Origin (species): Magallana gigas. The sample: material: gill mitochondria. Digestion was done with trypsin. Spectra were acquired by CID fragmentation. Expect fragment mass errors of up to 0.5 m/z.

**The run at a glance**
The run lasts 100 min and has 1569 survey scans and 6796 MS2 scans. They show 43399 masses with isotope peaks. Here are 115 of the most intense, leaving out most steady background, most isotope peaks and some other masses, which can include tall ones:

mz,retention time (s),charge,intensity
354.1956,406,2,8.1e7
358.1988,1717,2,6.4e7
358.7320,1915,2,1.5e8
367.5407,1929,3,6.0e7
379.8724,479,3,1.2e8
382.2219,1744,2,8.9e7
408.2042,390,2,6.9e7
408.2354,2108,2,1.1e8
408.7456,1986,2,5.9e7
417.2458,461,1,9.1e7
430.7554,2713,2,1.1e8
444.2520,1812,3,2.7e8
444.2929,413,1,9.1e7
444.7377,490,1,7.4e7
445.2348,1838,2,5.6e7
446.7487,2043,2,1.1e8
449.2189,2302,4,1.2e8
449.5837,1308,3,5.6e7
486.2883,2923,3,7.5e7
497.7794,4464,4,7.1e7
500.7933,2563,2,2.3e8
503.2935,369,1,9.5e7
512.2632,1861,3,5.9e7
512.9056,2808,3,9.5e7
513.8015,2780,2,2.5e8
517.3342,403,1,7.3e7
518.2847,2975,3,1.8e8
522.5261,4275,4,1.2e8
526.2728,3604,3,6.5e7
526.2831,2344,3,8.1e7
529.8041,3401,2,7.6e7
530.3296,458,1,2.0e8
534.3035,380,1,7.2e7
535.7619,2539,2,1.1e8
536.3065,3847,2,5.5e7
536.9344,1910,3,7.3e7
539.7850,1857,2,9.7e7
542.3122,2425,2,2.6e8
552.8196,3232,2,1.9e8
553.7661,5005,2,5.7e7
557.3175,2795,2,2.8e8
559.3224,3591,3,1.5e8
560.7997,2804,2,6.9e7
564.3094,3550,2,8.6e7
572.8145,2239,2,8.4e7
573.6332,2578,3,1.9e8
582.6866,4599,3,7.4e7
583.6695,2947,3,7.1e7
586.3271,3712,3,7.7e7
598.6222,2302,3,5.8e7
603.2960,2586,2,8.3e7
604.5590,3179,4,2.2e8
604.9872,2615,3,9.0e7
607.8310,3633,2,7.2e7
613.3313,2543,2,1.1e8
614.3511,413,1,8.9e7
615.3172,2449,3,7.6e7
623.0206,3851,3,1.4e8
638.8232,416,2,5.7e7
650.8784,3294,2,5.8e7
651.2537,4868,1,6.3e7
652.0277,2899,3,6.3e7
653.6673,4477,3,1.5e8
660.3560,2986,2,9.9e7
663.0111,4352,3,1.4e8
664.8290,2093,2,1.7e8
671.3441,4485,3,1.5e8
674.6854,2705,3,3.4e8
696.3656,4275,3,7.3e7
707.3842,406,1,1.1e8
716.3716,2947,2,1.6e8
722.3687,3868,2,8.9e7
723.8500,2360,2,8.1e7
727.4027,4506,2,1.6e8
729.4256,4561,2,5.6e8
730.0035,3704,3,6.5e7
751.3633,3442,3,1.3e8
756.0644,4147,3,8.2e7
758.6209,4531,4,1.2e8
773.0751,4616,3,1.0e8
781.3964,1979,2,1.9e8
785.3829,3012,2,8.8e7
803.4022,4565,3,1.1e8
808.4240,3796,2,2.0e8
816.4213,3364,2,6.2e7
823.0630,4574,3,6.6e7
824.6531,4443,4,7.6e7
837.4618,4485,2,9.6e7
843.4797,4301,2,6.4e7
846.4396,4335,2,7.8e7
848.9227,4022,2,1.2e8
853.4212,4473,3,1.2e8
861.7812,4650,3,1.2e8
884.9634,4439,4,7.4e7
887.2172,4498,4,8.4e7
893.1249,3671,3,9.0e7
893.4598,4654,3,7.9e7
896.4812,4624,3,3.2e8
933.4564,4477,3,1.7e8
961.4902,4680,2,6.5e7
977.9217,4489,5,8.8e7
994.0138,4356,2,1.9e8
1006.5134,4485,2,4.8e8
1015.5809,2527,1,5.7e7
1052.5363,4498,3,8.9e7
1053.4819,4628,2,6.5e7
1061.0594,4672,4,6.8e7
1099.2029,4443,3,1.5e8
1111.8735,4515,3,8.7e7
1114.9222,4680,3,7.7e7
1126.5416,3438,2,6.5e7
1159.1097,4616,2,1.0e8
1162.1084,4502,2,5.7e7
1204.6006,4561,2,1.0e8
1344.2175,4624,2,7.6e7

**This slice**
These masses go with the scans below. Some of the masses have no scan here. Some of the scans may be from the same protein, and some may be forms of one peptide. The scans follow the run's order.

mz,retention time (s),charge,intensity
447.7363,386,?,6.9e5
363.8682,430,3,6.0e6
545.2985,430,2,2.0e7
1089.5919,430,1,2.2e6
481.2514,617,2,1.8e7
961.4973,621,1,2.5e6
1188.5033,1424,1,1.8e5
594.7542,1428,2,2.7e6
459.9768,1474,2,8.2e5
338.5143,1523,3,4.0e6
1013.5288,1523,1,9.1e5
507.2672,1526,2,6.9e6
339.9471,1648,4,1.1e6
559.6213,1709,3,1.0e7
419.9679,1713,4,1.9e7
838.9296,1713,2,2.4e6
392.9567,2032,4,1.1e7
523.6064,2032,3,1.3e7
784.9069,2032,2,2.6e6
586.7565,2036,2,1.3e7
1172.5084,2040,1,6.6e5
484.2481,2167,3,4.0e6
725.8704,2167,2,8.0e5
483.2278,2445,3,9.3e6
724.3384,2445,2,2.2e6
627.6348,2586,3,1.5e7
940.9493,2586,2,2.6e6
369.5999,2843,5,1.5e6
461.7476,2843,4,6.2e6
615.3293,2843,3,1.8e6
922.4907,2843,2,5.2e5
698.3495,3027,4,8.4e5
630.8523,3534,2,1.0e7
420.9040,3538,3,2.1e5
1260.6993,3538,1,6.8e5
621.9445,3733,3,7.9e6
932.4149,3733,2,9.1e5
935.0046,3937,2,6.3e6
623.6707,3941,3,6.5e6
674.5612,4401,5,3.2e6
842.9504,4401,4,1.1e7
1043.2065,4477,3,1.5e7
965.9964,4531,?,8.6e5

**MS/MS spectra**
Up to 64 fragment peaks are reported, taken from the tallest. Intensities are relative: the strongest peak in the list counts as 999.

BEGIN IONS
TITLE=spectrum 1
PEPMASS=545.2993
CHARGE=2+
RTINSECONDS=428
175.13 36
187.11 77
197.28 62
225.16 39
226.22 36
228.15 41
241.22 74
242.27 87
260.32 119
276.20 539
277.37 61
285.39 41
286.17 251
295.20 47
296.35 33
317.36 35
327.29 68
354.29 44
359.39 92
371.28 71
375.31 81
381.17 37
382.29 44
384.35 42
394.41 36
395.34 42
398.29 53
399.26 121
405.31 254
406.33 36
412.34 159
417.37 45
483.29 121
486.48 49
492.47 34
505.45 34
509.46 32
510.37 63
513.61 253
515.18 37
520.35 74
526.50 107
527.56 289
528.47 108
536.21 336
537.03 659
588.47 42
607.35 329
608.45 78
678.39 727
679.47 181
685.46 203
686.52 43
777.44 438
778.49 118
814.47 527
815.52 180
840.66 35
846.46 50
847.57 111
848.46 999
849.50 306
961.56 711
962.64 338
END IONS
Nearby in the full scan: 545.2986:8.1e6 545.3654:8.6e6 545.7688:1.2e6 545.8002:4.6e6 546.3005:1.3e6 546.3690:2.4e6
Fragment annotation: 848.46 is y8, 678.39 is y6, 961.56 is y9, 276.20 is y2, 814.47 is b8, 777.44 is y7, 962.64 is y9 isotope, 536.21 is precursor-H2O 2+, 607.35 is y5, 849.50 is y8 isotope, 405.31 is y3, 685.46 is b7, 679.47 is y6 isotope, 815.52 is b8 isotope, 412.34 is b4, 483.29 is b5, 778.49 is y7 isotope, 242.27 is b2, 608.45 is y5 isotope, 520.35 is y4, 686.52 is b7 isotope, 384.35 is a4, 395.34 is b4-NH3, 285.39 is a3, 225.16 is b2-NH3, 175.13 is y1, 406.33 is y3 isotope, 394.41 is b4-H2O
Proposed sequence: KLAVASDETR, probability 99%
Protein: VWFA domain-containing protein (A0A8W8KFI3, Magallana gigas)

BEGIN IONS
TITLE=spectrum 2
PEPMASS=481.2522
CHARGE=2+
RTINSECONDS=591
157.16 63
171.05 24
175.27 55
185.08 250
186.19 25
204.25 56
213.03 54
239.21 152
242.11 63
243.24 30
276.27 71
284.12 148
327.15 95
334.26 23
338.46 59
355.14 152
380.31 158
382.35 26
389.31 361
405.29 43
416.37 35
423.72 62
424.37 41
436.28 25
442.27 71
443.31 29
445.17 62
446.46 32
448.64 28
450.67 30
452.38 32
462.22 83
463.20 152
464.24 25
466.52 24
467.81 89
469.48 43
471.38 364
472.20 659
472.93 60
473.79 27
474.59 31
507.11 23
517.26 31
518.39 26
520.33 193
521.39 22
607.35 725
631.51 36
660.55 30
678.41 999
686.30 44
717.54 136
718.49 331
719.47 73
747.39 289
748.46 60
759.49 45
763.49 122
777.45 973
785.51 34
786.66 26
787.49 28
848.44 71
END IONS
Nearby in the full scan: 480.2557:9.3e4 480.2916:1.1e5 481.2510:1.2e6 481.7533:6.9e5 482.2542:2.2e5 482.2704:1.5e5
Compared with scan 1, the neutral mass is about 128.09 Da lighter. Shared peaks include that scan's y1, y2, y3, y4, y5, y6, y7 and y8. Shifted by that mass: that scan's b4 to 284.12 (b3 here), b5 to 355.14 (b4 here), b8 to 686.30 (b7 here).
Fragment annotation: 678.41 is y6, 777.45 is y7, 607.35 is y5, 472.20 is precursor-H2O 2+, 389.31 is y7 2+, 185.08 is b2, 520.33 is y4, 380.31 is y7-H2O 2+, 355.14 is b4, 284.12 is b3, 276.27 is y2, 848.44 is y8, 442.27 is b5, 175.27 is y1, 686.30 is b7, 405.29 is y3, 424.37 is b5-H2O, 443.31 is b5 isotope, 787.49 is b8, 521.39 is y4 isotope
Proposed sequence: LAVASDETR, probability 99%
Protein: VWFA domain-containing protein (A0A8W8KFI3, Magallana gigas)

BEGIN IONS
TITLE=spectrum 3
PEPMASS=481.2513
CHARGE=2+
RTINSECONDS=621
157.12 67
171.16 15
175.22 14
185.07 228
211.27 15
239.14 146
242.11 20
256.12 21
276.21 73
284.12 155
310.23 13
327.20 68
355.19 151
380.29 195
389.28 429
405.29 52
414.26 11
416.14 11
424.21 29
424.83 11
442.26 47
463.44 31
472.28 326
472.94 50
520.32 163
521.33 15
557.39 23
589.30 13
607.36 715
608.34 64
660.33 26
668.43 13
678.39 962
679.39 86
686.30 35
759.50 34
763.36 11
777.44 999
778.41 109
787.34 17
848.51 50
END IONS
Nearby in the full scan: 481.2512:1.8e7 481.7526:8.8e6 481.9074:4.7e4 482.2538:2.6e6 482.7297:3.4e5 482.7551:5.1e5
The same precursor as scan 2. Recurring here: that scan's y2, y3, y4, y5, y6, y7, y7 2+ and y8.
Fragment annotation: 777.44 is y7, 678.39 is y6, 607.36 is y5, 389.28 is y7 2+, 472.28 is precursor-H2O 2+, 185.07 is b2, 380.29 is y7-H2O 2+, 520.32 is y4, 284.12 is b3, 355.19 is b4, 778.41 is y7 isotope, 679.39 is y6 isotope, 276.21 is y2, 327.20 is a4, 608.34 is y5 isotope, 405.29 is y3, 848.51 is y8, 442.26 is b5, 686.30 is b7, 660.33 is y6-H2O, 557.39 is b6, 256.12 is a3, 521.33 is y4 isotope, 589.30 is y5-H2O
Proposed sequence: LAVASDETR, probability 99%
Protein: VWFA domain-containing protein (A0A8W8KFI3, Magallana gigas)

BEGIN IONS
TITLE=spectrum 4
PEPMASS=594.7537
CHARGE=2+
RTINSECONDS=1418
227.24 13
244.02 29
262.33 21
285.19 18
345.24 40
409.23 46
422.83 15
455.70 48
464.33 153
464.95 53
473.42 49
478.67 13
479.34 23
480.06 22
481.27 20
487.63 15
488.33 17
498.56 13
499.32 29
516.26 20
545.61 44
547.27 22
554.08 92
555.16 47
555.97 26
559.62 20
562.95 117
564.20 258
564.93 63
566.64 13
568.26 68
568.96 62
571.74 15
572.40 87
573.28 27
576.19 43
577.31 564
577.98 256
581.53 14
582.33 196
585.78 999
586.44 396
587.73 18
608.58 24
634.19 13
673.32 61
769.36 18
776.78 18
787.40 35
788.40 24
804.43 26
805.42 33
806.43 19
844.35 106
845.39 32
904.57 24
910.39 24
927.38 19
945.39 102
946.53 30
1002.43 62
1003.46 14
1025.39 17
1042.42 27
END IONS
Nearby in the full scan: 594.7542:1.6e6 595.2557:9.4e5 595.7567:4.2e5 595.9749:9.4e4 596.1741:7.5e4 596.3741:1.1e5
Fragment annotation: 585.78 is precursor-H2O 2+, 464.33 is y8-H2O 2+, 844.35 is y7, 945.39 is y8, 572.40 is y4, 1002.43 is y9, 673.32 is y5, 473.42 is y8 2+, 409.23 is y3, 345.24 is b3, 787.40 is y6, 845.39 is y7 isotope, 946.53 is y8 isotope, 499.32 is b5-NH3, 573.28 is y4 isotope, 1042.42 is b9, 910.39 is b8-NH3, 516.26 is b5, 1003.46 is y9 isotope
Proposed sequence: WGTGNTYM[+15.9949]DK, probability 99%
Protein: VWFA domain-containing protein (A0A8W8KFI3, Magallana gigas)

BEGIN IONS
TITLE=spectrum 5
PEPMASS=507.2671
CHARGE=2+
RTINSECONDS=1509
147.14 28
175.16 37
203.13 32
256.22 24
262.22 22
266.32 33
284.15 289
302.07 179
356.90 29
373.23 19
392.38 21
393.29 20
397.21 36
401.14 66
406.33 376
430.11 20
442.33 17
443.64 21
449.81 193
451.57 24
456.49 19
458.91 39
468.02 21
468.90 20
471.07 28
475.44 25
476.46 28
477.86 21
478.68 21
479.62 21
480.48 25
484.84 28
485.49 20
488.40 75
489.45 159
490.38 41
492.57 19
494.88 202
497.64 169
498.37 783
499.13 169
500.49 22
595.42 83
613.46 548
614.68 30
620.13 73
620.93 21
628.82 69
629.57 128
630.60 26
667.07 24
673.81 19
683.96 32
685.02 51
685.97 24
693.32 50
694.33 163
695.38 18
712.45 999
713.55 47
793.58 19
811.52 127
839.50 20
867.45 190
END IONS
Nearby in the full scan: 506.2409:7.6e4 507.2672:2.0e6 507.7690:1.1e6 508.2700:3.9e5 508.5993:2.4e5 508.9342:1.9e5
Fragment annotation: 712.45 is y6, 613.46 is y5, 406.33 is y7 2+, 284.15 is b3-H2O or y2, 449.81 is y8 2+, 867.45 is b8, 302.07 is b3, 694.33 is y6-H2O, 811.52 is y7, 595.42 is y5-H2O, 713.55 is y6 isotope, 175.16 is a2, 397.21 is y3, 203.13 is b2, 147.14 is y1, 839.50 is a8
Proposed sequence: DSVVDTIHK, probability 99%
Protein: VWFA domain-containing protein (A0A8W8KFI3, Magallana gigas)

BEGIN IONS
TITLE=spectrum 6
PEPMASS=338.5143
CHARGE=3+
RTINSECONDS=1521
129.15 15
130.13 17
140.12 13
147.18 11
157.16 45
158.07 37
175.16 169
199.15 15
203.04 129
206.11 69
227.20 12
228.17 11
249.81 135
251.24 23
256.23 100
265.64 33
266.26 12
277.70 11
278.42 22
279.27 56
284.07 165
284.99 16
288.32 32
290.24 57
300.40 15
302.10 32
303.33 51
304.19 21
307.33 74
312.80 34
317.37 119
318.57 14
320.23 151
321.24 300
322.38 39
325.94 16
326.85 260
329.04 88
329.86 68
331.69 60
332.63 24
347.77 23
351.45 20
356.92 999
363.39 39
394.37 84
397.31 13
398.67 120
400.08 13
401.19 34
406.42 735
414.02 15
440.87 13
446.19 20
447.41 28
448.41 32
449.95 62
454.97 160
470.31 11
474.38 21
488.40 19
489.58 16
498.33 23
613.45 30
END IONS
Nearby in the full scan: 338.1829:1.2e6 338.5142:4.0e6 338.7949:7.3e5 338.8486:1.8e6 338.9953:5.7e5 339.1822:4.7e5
Same neutral mass as scan 5, at another charge and at about the same time. The peaks in common include that scan's b2, b3, y5, y7 2+ and y8 2+.
Fragment annotation: 356.92 is y6 2+, 406.42 is y7 2+, 175.16 is a2, 284.07 is y2 or b3-H2O, 249.81 is y4 2+ or b5-H2O 2+, 203.04 is b2, 307.33 is y5 2+, 449.95 is y8 2+, 401.19 is b4, 302.10 is b3, 613.45 is y5, 498.33 is y4
Proposed sequence: DSVVDTIHK, probability 99%
Protein: VWFA domain-containing protein (A0A8W8KFI3, Magallana gigas)

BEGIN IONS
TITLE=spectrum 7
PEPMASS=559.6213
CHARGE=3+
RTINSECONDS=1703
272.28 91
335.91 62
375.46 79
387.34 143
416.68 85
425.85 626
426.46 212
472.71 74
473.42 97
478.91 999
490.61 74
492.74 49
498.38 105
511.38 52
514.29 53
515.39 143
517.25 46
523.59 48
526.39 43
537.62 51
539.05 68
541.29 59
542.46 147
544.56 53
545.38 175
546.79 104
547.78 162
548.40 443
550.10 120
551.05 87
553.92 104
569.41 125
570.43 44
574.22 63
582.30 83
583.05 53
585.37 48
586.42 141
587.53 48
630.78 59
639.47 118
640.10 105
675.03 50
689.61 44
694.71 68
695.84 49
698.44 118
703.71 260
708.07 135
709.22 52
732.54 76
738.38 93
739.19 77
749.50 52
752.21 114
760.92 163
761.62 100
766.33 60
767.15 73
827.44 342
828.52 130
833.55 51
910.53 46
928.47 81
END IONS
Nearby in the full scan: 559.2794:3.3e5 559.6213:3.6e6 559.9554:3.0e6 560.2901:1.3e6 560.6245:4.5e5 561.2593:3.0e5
Fragment annotation: 478.91 is y12 3+, 425.85 is y7 2+, 827.44 is b8, 703.71 is b13 2+, 515.39 is y4, 586.42 is y5, 828.52 is b8 isotope, 569.41 is y5-NH3, 639.47 is y11 2+, 698.44 is b7, 752.21 is b14 2+, 498.38 is y4-NH3, 553.92 is precursor-H2O 3+, 272.28 is y2, 928.47 is b9, 490.61 is y8 2+, 514.29 is b5, 749.50 is y6, 587.53 is y5 isotope, 585.37 is b6, 910.53 is b9-H2O, 570.43 is y5-NH3 isotope
Proposed sequence: GADRNALETYASRPR, probability 99%
Protein: VWFA domain-containing protein (A0A8W8KFI3, Magallana gigas)

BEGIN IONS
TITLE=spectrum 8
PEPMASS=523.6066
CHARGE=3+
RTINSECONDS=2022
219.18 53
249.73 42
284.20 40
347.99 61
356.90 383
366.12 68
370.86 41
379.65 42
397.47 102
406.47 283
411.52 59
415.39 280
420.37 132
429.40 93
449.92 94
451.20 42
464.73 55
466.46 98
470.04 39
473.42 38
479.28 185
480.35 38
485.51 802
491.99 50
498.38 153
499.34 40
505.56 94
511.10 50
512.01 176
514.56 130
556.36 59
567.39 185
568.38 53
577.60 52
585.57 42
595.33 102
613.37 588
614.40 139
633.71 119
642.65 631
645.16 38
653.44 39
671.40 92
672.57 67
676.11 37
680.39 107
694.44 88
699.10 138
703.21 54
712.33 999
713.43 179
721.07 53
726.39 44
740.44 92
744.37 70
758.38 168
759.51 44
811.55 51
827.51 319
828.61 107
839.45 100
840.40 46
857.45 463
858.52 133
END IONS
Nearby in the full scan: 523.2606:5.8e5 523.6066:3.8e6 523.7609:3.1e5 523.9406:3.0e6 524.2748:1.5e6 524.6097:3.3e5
Against scan 6, the neutral mass is about 555.28 Da heavier. The peaks in common include that scan's y4, y5, y6 2+, y7 2+ and y8 2+. Moved by the same mass: scan 6's b2 to 758.38 (b7 here), b3 to 857.45 (b8 here).
Fragment annotation: 712.33 is y6, 485.51 is y13 3+, 642.65 is y11 2+, 613.37 is y5, 857.45 is b8, 356.90 is y6 2+, 406.47 is y7 2+, 713.43 is y6 isotope, 758.38 is b7, 498.38 is y4, 614.40 is y5 isotope, 699.10 is y12 2+, 858.52 is b8 isotope, 420.37 is b8-H2O 2+, 397.47 is y7-H2O 2+ or y3, 595.33 is y5-H2O, 839.45 is b8-H2O, 466.46 is y12 3+, 449.92 is y8 2+, 429.40 is b8 2+, 671.40 is b6, 694.44 is y6-H2O, 556.36 is b5, 811.55 is y7, 759.51 is b7 isotope, 249.73 is y4 2+, 585.57 is y10 2+, 499.34 is y4 isotope, 284.20 is y2
Proposed sequence: DGINRDSVVDTIHK, probability 99%
Protein: VWFA domain-containing protein (A0A8W8KFI3, Magallana gigas)

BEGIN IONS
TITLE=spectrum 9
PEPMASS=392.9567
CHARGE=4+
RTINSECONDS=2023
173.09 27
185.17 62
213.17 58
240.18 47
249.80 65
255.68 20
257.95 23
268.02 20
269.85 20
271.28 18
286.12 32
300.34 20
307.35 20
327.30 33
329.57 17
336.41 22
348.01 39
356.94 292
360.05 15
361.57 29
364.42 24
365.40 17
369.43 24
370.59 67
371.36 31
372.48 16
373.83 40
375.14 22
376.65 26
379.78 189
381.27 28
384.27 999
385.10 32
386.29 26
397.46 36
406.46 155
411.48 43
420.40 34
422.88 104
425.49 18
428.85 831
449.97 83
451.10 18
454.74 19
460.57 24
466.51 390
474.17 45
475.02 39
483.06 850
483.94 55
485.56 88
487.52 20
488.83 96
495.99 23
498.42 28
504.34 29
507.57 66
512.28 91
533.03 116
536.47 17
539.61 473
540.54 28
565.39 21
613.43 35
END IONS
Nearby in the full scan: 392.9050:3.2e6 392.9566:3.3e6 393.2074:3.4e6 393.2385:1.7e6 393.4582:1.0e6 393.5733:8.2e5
Same neutral mass as scan 8, in a different charge state and at about the same time. The peaks in common include scan 8's y5, y6 2+, y7 2+, y8 2+, y12 3+ and y13 3+.
Fragment annotation: 428.85 is y11 3+, 466.51 is y12 3+, 356.94 is y6 2+, 379.78 is b7 2+, 406.46 is y7 2+, 485.56 is y13 3+, 449.97 is y8 2+, 613.43 is y5, 286.12 is b3, 173.09 is b2
Proposed sequence: DGINRDSVVDTIHK, probability 99%
Protein: VWFA domain-containing protein (A0A8W8KFI3, Magallana gigas)

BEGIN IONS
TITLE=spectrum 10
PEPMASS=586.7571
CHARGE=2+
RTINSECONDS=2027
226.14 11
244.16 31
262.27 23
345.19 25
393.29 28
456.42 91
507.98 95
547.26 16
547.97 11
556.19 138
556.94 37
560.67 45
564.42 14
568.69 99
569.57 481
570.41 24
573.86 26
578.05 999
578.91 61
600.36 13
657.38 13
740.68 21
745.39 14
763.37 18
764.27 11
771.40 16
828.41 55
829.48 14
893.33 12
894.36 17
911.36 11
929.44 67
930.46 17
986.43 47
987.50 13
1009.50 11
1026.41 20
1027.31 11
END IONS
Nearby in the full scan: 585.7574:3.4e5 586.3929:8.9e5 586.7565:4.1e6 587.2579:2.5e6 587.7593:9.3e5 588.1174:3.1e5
Compared with scan 4, the neutral mass is about 15.99 Da lighter. Recurring here: scan 4's b3. Shifted by that mass: scan 4's b9 to 1026.41, y3 to 393.29, y4 to 556.19, y7 to 828.41, y8 to 929.44.
Fragment annotation: 578.05 is precursor-H2O 2+, 556.19 is y4, 456.42 is y8-H2O 2+, 929.44 is y8, 828.41 is y7, 986.43 is y9, 393.29 is y3, 345.19 is b3, 262.27 is y2, 1026.41 is b9, 930.46 is y8 isotope, 829.48 is y7 isotope, 987.50 is y9 isotope, 1027.31 is b9 isotope
Proposed sequence: WGTGNTYMDK, probability 99%
Protein: VWFA domain-containing protein (A0A8W8KFI3, Magallana gigas)

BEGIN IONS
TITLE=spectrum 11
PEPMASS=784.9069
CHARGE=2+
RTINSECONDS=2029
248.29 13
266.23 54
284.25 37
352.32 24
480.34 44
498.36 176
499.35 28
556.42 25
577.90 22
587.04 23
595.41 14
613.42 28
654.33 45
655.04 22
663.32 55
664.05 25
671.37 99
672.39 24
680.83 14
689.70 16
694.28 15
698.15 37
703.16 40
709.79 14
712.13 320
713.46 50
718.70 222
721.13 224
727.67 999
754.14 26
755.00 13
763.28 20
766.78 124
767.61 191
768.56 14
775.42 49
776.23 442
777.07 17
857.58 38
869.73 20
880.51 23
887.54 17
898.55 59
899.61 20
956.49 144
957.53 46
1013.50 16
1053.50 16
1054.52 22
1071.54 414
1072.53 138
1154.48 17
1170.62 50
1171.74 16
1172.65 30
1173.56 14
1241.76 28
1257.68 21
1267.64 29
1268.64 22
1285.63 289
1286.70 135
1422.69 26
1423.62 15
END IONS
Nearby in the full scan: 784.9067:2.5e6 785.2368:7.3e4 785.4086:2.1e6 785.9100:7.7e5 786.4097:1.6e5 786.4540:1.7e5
The same neutral mass as scan 8, at another charge and at about the same time. Recurring here: scan 8's b5, b6, b8, y2, y4 and y5.
Fragment annotation: 727.67 is y13 2+, 776.23 is precursor-H2O 2+, 1071.54 is b10, 712.13 is b13 2+, 1285.63 is b12, 718.70 is y13-H2O 2+, 498.36 is y4, 956.49 is b9, 1072.53 is b10 isotope, 1286.70 is b12 isotope, 671.37 is b6, 898.55 is y8, 266.23 is y2-H2O, 957.53 is b9 isotope, 654.33 is b6-NH3, 480.34 is y4-H2O, 857.58 is b8, 284.25 is y2, 1172.65 is b11, 1267.64 is b12-H2O, 499.35 is y4 isotope, 613.42 is y5, 1422.69 is b13, 556.42 is b5, 672.39 is b6 isotope, 880.51 is y8-H2O, 1054.52 is b10-NH3, 1257.68 is a12, 899.61 is y8 isotope, 1053.50 is b10-H2O, 1423.62 is b13 isotope, 1173.56 is b11 isotope
Proposed sequence: DGINRDSVVDTIHK, probability 99%
Protein: VWFA domain-containing protein (A0A8W8KFI3, Magallana gigas)

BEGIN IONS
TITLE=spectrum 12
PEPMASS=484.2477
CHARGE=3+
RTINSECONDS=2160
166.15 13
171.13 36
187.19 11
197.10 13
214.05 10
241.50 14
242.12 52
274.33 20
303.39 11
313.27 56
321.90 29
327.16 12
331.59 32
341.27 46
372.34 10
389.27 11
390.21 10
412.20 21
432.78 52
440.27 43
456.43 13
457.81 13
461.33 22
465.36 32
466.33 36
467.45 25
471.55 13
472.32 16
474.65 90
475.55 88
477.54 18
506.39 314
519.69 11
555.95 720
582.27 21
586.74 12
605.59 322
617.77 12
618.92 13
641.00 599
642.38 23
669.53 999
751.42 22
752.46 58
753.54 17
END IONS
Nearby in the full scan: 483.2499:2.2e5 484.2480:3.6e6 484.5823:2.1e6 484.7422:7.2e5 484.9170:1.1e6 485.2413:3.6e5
Fragment annotation: 669.53 is y12 2+, 555.95 is y9 2+, 641.00 is y11 2+, 605.59 is y10 2+, 506.39 is y8 2+, 242.12 is b3, 432.78 is y7 2+, 341.27 is b4, 440.27 is b5, 171.13 is b2, 274.33 is y4 2+
Proposed sequence: IGAVVFSDDSERR, probability 99%
Protein: VWFA domain-containing protein (A0A8W8KFI3, Magallana gigas)

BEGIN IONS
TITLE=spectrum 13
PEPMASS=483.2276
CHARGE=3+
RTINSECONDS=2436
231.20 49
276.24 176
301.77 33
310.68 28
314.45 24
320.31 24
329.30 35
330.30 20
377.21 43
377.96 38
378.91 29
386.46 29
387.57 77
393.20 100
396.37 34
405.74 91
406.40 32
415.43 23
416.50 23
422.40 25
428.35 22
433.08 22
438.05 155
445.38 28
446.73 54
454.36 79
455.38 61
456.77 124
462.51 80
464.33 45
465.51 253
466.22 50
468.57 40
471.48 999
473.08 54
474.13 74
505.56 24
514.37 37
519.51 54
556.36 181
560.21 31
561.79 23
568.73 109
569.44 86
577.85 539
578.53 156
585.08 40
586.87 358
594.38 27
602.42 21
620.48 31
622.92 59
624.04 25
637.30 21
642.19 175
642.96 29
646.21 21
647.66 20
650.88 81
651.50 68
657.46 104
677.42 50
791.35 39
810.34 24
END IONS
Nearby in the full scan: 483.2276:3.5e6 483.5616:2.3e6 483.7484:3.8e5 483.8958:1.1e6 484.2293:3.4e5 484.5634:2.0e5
Against scan 10, the neutral mass is about 275.16 Da heavier. Shared peaks include that scan's y3 and y4. Shifted by that mass: that scan's b3 to 620.48 (b5 here).
Fragment annotation: 577.85 is y10-H2O 2+, 586.87 is y10 2+, 465.51 is y8 2+, 556.36 is y4, 276.24 is b2, 438.05 is b8-H2O 2+, 657.46 is y5, 393.20 is y3, 650.88 is y11 2+, 462.51 is b3, 677.42 is b6, 620.48 is b5
Proposed sequence: FKWGTGNTYMDK, probability 99%
Protein: VWFA domain-containing protein (A0A8W8KFI3, Magallana gigas)

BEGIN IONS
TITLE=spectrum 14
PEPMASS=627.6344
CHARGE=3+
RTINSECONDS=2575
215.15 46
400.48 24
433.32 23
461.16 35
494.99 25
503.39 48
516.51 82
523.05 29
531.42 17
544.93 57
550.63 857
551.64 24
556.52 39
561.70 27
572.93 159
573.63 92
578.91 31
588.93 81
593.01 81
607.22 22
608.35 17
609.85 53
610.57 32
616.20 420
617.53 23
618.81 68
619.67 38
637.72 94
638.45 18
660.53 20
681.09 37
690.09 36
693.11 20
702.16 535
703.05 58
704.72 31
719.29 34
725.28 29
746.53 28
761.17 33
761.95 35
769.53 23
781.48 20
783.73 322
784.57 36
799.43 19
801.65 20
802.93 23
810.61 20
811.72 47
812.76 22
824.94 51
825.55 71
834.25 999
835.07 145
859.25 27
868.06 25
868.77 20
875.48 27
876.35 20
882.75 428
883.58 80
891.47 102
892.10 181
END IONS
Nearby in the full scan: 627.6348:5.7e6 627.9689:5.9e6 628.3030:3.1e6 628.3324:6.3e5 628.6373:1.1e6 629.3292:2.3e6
Fragment annotation: 834.25 is y13 2+, 702.16 is y11 2+, 616.20 is b10-H2O 2+, 783.73 is y12 2+, 572.93 is y9 2+, 891.47 is y14 2+, 637.72 is y10 2+, 516.51 is y8 2+, 503.39 is y4, 215.15 is b2, 461.16 is b4-H2O, 719.29 is b6-H2O, 875.48 is y7, 868.06 is b14 2+
Proposed sequence: VDTYEELRENELQDK, probability 99%
Protein: VWFA domain-containing protein (A0A8W8KFI3, Magallana gigas)

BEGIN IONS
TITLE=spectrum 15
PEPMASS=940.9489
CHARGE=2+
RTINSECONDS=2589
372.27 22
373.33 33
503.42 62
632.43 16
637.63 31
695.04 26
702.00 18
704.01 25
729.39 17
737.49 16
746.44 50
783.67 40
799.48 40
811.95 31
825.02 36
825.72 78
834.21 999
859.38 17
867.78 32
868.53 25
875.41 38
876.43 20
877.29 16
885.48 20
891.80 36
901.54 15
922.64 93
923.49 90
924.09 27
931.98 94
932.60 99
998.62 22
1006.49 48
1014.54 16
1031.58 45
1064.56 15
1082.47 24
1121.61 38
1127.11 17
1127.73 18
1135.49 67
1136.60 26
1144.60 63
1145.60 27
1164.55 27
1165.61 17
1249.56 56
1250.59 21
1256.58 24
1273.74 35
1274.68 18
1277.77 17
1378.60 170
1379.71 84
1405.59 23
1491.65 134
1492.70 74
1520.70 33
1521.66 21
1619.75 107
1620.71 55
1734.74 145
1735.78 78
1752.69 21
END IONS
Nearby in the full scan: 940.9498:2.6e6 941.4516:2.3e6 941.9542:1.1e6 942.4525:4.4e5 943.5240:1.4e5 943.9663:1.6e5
The same neutral mass as scan 14, at another charge and at about the same time. Shared peaks include that scan's y4, y7 and y13 2+.
Fragment annotation: 834.21 is y13 2+, 1378.60 is b11, 1734.74 is b14, 1491.65 is b12, 1619.75 is b13, 931.98 is precursor-H2O 2+, 1379.71 is b11 isotope, 1735.78 is b14 isotope, 1492.70 is b12 isotope, 1135.49 is b9, 1144.60 is y9, 503.42 is y4, 1249.56 is b10, 1620.71 is b13 isotope, 746.44 is y6, 1006.49 is b8, 1031.58 is y8, 875.41 is y7, 1273.74 is y10, 1145.60 is y9 isotope, 1136.60 is b9 isotope, 1256.58 is y10-NH3, 372.27 is y3-H2O, 1250.59 is b10 isotope, 876.43 is y7 isotope, 1274.68 is y10 isotope, 729.39 is y6-NH3
Proposed sequence: VDTYEELRENELQDK, probability 99%
Protein: VWFA domain-containing protein (A0A8W8KFI3, Magallana gigas)

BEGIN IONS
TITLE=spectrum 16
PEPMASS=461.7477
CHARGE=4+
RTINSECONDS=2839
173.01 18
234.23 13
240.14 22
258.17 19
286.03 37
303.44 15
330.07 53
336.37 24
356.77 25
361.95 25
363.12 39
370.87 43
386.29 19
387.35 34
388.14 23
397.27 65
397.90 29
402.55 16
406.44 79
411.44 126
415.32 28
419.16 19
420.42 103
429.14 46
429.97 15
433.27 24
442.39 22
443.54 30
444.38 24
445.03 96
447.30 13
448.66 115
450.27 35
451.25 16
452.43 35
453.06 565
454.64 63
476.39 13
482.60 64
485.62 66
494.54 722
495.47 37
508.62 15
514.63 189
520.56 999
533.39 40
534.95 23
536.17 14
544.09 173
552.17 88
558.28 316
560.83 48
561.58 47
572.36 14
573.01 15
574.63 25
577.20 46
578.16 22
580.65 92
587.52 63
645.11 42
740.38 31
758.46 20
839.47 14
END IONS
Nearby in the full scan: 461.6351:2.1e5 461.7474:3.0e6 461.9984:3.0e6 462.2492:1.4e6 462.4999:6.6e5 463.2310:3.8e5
Against scan 8, the neutral mass is about 275.16 Da heavier. Moved by the same mass, divided by the ion's charge: scan 8's y6 2+ to 494.54 (y8 2+ here), y7 2+ to 544.09 (y9 2+ here), y12 3+ to 558.28 (y14 3+ here).
Fragment annotation: 520.56 is y13 3+, 494.54 is y8 2+, 558.28 is y14 3+, 514.63 is y13-H2O 3+ or y13-NH3 3+, 544.09 is y9 2+, 420.42 is b8-H2O 2+, 445.03 is y7 2+, 552.17 is y14-H2O 3+, 286.03 is b3, 740.38 is b7-H2O
Proposed sequence: DGINRDSVVDTIHKFK, probability 99%
Protein: VWFA domain-containing protein (A0A8W8KFI3, Magallana gigas)

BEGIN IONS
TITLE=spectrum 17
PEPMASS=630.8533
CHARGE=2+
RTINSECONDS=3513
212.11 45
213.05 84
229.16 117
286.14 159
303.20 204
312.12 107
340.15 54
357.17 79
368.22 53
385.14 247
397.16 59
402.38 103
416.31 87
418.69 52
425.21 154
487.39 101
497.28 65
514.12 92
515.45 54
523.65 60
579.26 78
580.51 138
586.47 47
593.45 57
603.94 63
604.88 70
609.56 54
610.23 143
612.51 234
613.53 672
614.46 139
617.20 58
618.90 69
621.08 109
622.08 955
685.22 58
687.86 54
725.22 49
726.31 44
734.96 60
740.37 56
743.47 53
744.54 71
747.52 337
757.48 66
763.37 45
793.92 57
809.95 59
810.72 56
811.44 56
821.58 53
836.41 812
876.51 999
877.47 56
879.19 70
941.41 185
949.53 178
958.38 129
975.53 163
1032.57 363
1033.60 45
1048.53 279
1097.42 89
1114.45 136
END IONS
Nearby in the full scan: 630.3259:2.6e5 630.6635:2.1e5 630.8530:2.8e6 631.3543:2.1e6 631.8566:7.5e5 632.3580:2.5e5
Fragment annotation: 876.51 is y8, 622.08 is precursor-H2O 2+, 1032.57 is y10, 747.52 is y7, 385.14 is b4, 303.20 is y3, 941.41 is b9-NH3, 975.53 is y9, 286.14 is b3, 610.23 is b6-NH3, 1114.45 is b11, 958.38 is b9, 229.16 is b2 or y2-NH3, 487.39 is y5, 514.12 is b5, 416.31 is y4, 357.17 is a4, 757.48 is b7-NH3, 497.28 is b5-NH3, 877.47 is y8 isotope, 368.22 is b4-NH3, 212.11 is b2-NH3, 1033.60 is y10 isotope
Proposed sequence: NNGVEIFAIGVK, probability 99%
Protein: VWFA domain-containing protein (A0A8W8KFI3, Magallana gigas)

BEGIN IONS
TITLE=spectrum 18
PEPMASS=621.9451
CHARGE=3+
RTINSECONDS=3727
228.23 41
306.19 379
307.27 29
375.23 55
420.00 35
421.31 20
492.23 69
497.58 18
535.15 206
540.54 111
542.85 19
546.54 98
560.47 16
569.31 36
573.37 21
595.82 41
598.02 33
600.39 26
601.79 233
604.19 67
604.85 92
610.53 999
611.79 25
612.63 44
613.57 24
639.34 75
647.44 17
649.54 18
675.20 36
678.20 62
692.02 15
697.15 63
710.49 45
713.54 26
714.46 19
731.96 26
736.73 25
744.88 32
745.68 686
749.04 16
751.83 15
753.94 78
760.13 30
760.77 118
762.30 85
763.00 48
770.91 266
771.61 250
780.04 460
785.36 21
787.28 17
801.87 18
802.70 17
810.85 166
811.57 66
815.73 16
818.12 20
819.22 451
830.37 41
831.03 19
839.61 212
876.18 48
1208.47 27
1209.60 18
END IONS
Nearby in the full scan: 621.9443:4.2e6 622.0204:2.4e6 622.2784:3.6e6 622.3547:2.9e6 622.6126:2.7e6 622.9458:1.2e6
Fragment annotation: 780.04 is b14 2+, 306.19 is y2, 770.91 is b14-H2O 2+, 839.61 is y15 2+, 535.15 is y14-H2O 3+, 810.85 is y14 2+, 760.77 is y13 2+, 762.30 is b7-H2O, 639.34 is y5, 492.23 is y4, 710.49 is y6, 731.96 is y12 2+, 421.31 is y3
Proposed sequence: WGTGNTYMDKAFADMR, probability 99%
Protein: VWFA domain-containing protein (A0A8W8KFI3, Magallana gigas)

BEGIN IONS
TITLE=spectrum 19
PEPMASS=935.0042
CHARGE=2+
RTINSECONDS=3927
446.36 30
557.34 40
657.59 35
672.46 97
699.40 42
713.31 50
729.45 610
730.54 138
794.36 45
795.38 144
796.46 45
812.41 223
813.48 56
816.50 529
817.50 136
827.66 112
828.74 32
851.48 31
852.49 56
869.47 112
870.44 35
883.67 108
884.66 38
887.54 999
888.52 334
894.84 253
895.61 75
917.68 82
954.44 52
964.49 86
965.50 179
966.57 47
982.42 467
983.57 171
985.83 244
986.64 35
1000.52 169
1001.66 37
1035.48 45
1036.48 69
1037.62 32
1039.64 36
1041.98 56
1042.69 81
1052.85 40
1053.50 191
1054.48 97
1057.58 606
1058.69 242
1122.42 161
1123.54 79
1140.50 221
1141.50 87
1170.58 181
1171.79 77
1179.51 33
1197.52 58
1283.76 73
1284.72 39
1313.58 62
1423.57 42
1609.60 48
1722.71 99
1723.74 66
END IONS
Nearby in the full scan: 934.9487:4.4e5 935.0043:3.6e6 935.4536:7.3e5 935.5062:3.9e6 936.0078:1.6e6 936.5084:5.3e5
Fragment annotation: 887.54 is y9, 729.45 is y7, 1057.58 is y11, 816.50 is y8, 982.42 is b9, 888.52 is y9 isotope, 1058.69 is y11 isotope, 812.41 is b7, 1140.50 is b11, 1053.50 is b10, 1170.58 is y12, 965.50 is b9-NH3, 983.57 is b9 isotope, 1000.52 is y10, 1122.42 is b11-H2O, 795.38 is b7-NH3, 730.54 is y7 isotope, 817.50 is y8 isotope, 869.47 is b8, 1722.71 is b17, 1054.48 is b10 isotope, 672.46 is y6, 1141.50 is b11 isotope, 964.49 is b9-H2O, 1283.76 is y13, 1036.48 is b10-NH3, 1723.74 is b17 isotope, 1197.52 is b12, 852.49 is b8-NH3, 813.48 is b7 isotope, 954.44 is a9, 1609.60 is b16, 966.57 is b9-NH3 isotope, 794.36 is b7-H2O, 1035.48 is b10-H2O, 796.46 is b7-NH3 isotope, 699.40 is b6, 1423.57 is b14, 557.34 is y5-H2O, 1284.72 is y13 isotope, 1001.66 is y10 isotope, 1039.64 is y11-H2O, 1179.51 is b12-H2O, 1037.62 is b10-NH3 isotope, 851.48 is b8-H2O, 446.36 is y4
Proposed sequence: VNDQELLGIASGPESVIK, probability 99%
Protein: VWFA domain-containing protein (A0A8W8KFI3, Magallana gigas)

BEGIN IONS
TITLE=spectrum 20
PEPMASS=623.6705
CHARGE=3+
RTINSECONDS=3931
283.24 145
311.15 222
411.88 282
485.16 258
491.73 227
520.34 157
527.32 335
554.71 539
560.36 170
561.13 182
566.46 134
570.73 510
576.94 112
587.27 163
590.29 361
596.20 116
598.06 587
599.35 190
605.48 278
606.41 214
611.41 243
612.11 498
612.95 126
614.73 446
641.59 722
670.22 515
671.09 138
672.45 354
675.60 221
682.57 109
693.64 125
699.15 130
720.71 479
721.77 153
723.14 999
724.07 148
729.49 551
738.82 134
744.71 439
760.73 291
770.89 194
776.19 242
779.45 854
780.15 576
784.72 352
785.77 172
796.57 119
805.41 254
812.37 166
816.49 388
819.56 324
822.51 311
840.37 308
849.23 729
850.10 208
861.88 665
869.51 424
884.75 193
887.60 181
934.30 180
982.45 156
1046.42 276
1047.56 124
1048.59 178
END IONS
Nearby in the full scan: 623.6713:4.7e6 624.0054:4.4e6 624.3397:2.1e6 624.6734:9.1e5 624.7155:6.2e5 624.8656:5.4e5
The same neutral mass as scan 19, at another charge and at about the same time. Shared peaks include that scan's b7, b8, b9, y6, y7, y8 and y9.
Fragment annotation: 861.88 is b17 2+, 729.49 is y7, 570.73 is b11 2+, 869.51 is b8, 816.49 is y8, 672.45 is y6, 527.32 is b10 2+, 805.41 is b16 2+, 311.15 is b3-H2O, 770.89 is y15 2+, 599.35 is b12 2+, 887.60 is y9, 812.37 is b7, 982.45 is b9, 796.57 is b16-H2O 2+
Proposed sequence: VNDQELLGIASGPESVIK, probability 90%
Protein: VWFA domain-containing protein (A0A8W8KFI3, Magallana gigas)

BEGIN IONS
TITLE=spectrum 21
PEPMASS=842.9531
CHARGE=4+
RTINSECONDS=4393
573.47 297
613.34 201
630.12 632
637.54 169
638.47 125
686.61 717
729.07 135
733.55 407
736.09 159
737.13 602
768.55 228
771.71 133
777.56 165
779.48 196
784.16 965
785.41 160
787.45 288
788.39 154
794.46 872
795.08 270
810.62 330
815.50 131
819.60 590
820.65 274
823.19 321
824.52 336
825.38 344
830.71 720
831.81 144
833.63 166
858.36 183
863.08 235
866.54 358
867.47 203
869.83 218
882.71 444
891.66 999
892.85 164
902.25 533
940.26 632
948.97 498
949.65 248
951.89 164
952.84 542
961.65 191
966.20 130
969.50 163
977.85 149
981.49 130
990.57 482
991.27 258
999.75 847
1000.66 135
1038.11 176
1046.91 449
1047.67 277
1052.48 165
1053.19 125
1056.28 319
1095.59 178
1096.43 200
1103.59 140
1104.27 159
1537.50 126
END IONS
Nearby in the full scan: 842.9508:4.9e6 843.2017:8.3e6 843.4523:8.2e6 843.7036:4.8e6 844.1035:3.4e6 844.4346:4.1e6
Fragment annotation: 891.66 is y17 2+, 784.16 is y14 2+, 794.46 is b16 2+, 999.75 is y19 2+, 686.61 is b14 2+, 630.12 is b13 2+, 737.13 is b15 2+, 819.60 is y15 2+, 952.84 is b20 2+, 902.25 is b19 2+, 948.97 is y18 2+, 733.55 is y13 2+, 866.54 is b18 2+, 823.19 is b17 2+, 1056.28 is y20 2+, 573.47 is y5 or b12 2+, 863.08 is y16 2+, 637.54 is b7, 785.41 is b16-H2O 2+
Proposed sequence: GGRPGLVPQIAVLITDGSATDPYTAESEANKLK, probability 45% or GGRPGLVPQIAVLLTDGSATDPYTAESEANKLK, probability 45%
Protein: VWFA domain-containing protein (A0A8W8KFI3, Magallana gigas)

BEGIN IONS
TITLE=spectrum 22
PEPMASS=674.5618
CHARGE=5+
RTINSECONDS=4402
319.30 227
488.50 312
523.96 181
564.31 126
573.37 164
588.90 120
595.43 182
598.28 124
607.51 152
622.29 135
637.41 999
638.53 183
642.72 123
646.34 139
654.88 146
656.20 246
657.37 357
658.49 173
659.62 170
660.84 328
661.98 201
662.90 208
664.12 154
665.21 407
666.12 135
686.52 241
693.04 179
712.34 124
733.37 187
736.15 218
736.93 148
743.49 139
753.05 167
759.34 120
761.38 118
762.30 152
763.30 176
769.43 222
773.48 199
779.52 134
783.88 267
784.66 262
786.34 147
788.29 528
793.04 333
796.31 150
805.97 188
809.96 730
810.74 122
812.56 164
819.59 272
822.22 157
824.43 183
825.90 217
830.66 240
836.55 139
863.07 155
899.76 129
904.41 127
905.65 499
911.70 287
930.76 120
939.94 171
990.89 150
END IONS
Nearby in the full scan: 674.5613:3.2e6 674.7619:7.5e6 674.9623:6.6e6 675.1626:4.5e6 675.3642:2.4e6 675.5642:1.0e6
Fragment annotation: 637.41 is b7, 488.50 is b10 2+, 686.52 is b14 2+, 319.30 is b7 2+, 638.53 is b7 isotope, 523.96 is b11 2+, 573.37 is y5, 863.07 is y16 2+
Proposed sequence: GGRPGLVPQIAVLITDGSATDPYTAESEANKLK, probability 45% or GGRPGLVPQIAVLLTDGSATDPYTAESEANKLK, probability 45%
Protein: VWFA domain-containing protein (A0A8W8KFI3, Magallana gigas)

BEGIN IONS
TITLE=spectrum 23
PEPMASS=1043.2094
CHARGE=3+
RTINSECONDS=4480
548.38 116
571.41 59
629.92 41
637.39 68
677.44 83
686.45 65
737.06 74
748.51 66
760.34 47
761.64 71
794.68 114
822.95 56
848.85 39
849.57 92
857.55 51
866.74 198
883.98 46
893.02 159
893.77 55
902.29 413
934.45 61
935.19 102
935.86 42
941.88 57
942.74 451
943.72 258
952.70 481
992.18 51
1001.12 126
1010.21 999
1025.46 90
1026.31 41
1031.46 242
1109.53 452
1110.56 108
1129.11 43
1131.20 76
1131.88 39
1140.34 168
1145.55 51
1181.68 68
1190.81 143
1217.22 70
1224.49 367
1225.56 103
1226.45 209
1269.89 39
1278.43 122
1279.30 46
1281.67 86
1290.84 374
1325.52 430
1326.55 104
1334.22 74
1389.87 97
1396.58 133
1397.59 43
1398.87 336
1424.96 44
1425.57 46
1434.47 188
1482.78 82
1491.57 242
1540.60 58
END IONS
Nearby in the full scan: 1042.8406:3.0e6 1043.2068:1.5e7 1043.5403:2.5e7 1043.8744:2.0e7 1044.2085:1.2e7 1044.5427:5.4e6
Fragment annotation: 1010.21 is b21 2+, 952.70 is b20 2+, 1109.53 is y10, 1325.52 is y12, 902.29 is b19 2+, 1290.84 is b26 2+, 1224.49 is y11, 1398.87 is b28 2+, 1491.57 is b30 2+, 1226.45 is b25 2+, 866.74 is b18 2+, 1434.47 is b29 2+, 1140.34 is b23 2+, 893.02 is b19-H2O 2+, 1190.81 is b24 2+, 1396.58 is y13, 1001.12 is b21-H2O 2+, 548.38 is y5, 794.68 is b16 2+, 1110.56 is y10 isotope, 1326.55 is y12 isotope, 1225.56 is y11 isotope, 935.19 is y18 2+, 1389.87 is b28-H2O 2+, 1281.67 is b26-H2O 2+, 677.44 is y6 or b14-H2O 2+, 1131.20 is b23-H2O 2+, 1334.22 is b27 2+, 737.06 is b15 2+, 1217.22 is b25-H2O 2+, 1181.68 is b24-H2O 2+, 637.39 is b7, 686.45 is b14 2+, 1540.60 is y15, 822.95 is b17 2+, 1145.55 is b12, 857.55 is b18-H2O 2+, 992.18 is y19 2+, 1397.59 is y13 isotope, 629.92 is b13 2+
Proposed sequence: GGRPGLVPQIAVLITDGSATDPYTAESEANK, probability 45% or GGRPGLVPQIAVLLTDGSATDPYTAESEANK, probability 45%
Protein: VWFA domain-containing protein (A0A8W8KFI3, Magallana gigas)

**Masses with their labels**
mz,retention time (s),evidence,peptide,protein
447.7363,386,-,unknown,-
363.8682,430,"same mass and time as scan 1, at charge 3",KLAVASDETR,VWFA domain-containing protein (A0A8W8KFI3)
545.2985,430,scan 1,KLAVASDETR,VWFA domain-containing protein (A0A8W8KFI3)
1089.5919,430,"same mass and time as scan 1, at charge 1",KLAVASDETR,VWFA domain-containing protein (A0A8W8KFI3)
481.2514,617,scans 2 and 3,LAVASDETR,VWFA domain-containing protein (A0A8W8KFI3)
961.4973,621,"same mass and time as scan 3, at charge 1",LAVASDETR,VWFA domain-containing protein (A0A8W8KFI3)
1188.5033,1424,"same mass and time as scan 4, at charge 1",WGTGNTYM[+15.9949]DK,VWFA domain-containing protein (A0A8W8KFI3)
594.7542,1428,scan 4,WGTGNTYM[+15.9949]DK,VWFA domain-containing protein (A0A8W8KFI3)
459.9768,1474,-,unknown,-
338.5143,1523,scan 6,DSVVDTIHK,VWFA domain-containing protein (A0A8W8KFI3)
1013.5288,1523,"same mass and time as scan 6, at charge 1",DSVVDTIHK,VWFA domain-containing protein (A0A8W8KFI3)
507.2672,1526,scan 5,DSVVDTIHK,VWFA domain-containing protein (A0A8W8KFI3)
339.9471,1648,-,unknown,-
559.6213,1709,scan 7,GADRNALETYASRPR,VWFA domain-containing protein (A0A8W8KFI3)
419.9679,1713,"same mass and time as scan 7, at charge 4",GADRNALETYASRPR,VWFA domain-containing protein (A0A8W8KFI3)
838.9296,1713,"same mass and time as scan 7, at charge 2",GADRNALETYASRPR,VWFA domain-containing protein (A0A8W8KFI3)
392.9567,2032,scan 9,DGINRDSVVDTIHK,VWFA domain-containing protein (A0A8W8KFI3)
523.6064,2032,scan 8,DGINRDSVVDTIHK,VWFA domain-containing protein (A0A8W8KFI3)
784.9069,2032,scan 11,DGINRDSVVDTIHK,VWFA domain-containing protein (A0A8W8KFI3)
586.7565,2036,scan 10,WGTGNTYMDK,VWFA domain-containing protein (A0A8W8KFI3)
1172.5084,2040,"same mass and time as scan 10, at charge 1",WGTGNTYMDK,VWFA domain-containing protein (A0A8W8KFI3)
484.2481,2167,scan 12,IGAVVFSDDSERR,VWFA domain-containing protein (A0A8W8KFI3)
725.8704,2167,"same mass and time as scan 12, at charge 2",IGAVVFSDDSERR,VWFA domain-containing protein (A0A8W8KFI3)
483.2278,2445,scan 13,FKWGTGNTYMDK,VWFA domain-containing protein (A0A8W8KFI3)
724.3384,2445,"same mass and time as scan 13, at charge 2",FKWGTGNTYMDK,VWFA domain-containing protein (A0A8W8KFI3)
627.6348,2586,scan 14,VDTYEELRENELQDK,VWFA domain-containing protein (A0A8W8KFI3)
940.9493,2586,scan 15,VDTYEELRENELQDK,VWFA domain-containing protein (A0A8W8KFI3)
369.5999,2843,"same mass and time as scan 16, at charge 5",DGINRDSVVDTIHKFK,VWFA domain-containing protein (A0A8W8KFI3)
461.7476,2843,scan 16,DGINRDSVVDTIHKFK,VWFA domain-containing protein (A0A8W8KFI3)
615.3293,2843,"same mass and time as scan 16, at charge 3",DGINRDSVVDTIHKFK,VWFA domain-containing protein (A0A8W8KFI3)
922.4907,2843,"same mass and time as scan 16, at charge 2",DGINRDSVVDTIHKFK,VWFA domain-containing protein (A0A8W8KFI3)
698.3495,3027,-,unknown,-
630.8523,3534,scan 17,NNGVEIFAIGVK,VWFA domain-containing protein (A0A8W8KFI3)
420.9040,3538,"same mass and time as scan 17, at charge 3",NNGVEIFAIGVK,VWFA domain-containing protein (A0A8W8KFI3)
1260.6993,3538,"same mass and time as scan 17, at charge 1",NNGVEIFAIGVK,VWFA domain-containing protein (A0A8W8KFI3)
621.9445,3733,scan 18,WGTGNTYMDKAFADMR,VWFA domain-containing protein (A0A8W8KFI3)
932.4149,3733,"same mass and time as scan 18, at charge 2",WGTGNTYMDKAFADMR,VWFA domain-containing protein (A0A8W8KFI3)
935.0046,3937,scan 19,VNDQELLGIASGPESVIK,VWFA domain-containing protein (A0A8W8KFI3)
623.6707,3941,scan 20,VNDQELLGIASGPESVIK,VWFA domain-containing protein (A0A8W8KFI3)
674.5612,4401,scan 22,GGRPGLVPQIAVLITDGSATDPYTAESEANKLK (I or L uncertain),VWFA domain-containing protein (A0A8W8KFI3)
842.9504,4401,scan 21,GGRPGLVPQIAVLITDGSATDPYTAESEANKLK (I or L uncertain),VWFA domain-containing protein (A0A8W8KFI3)
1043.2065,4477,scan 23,GGRPGLVPQIAVLITDGSATDPYTAESEANK (I or L uncertain),VWFA domain-containing protein (A0A8W8KFI3)
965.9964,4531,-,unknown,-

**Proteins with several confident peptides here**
- Scans 1, 2, 3, 4, 5, 6, 7, 8, 9, 10, 11, 12, 13, 14, 15, 16, 17, 18, 19, 20, 21, 22 and 23: 15 peptides of VWFA domain-containing protein (A0A8W8KFI3, Magallana gigas). These scans cover residues 181-213, 272-294, 299-330 and 338-397 of its 421 residues.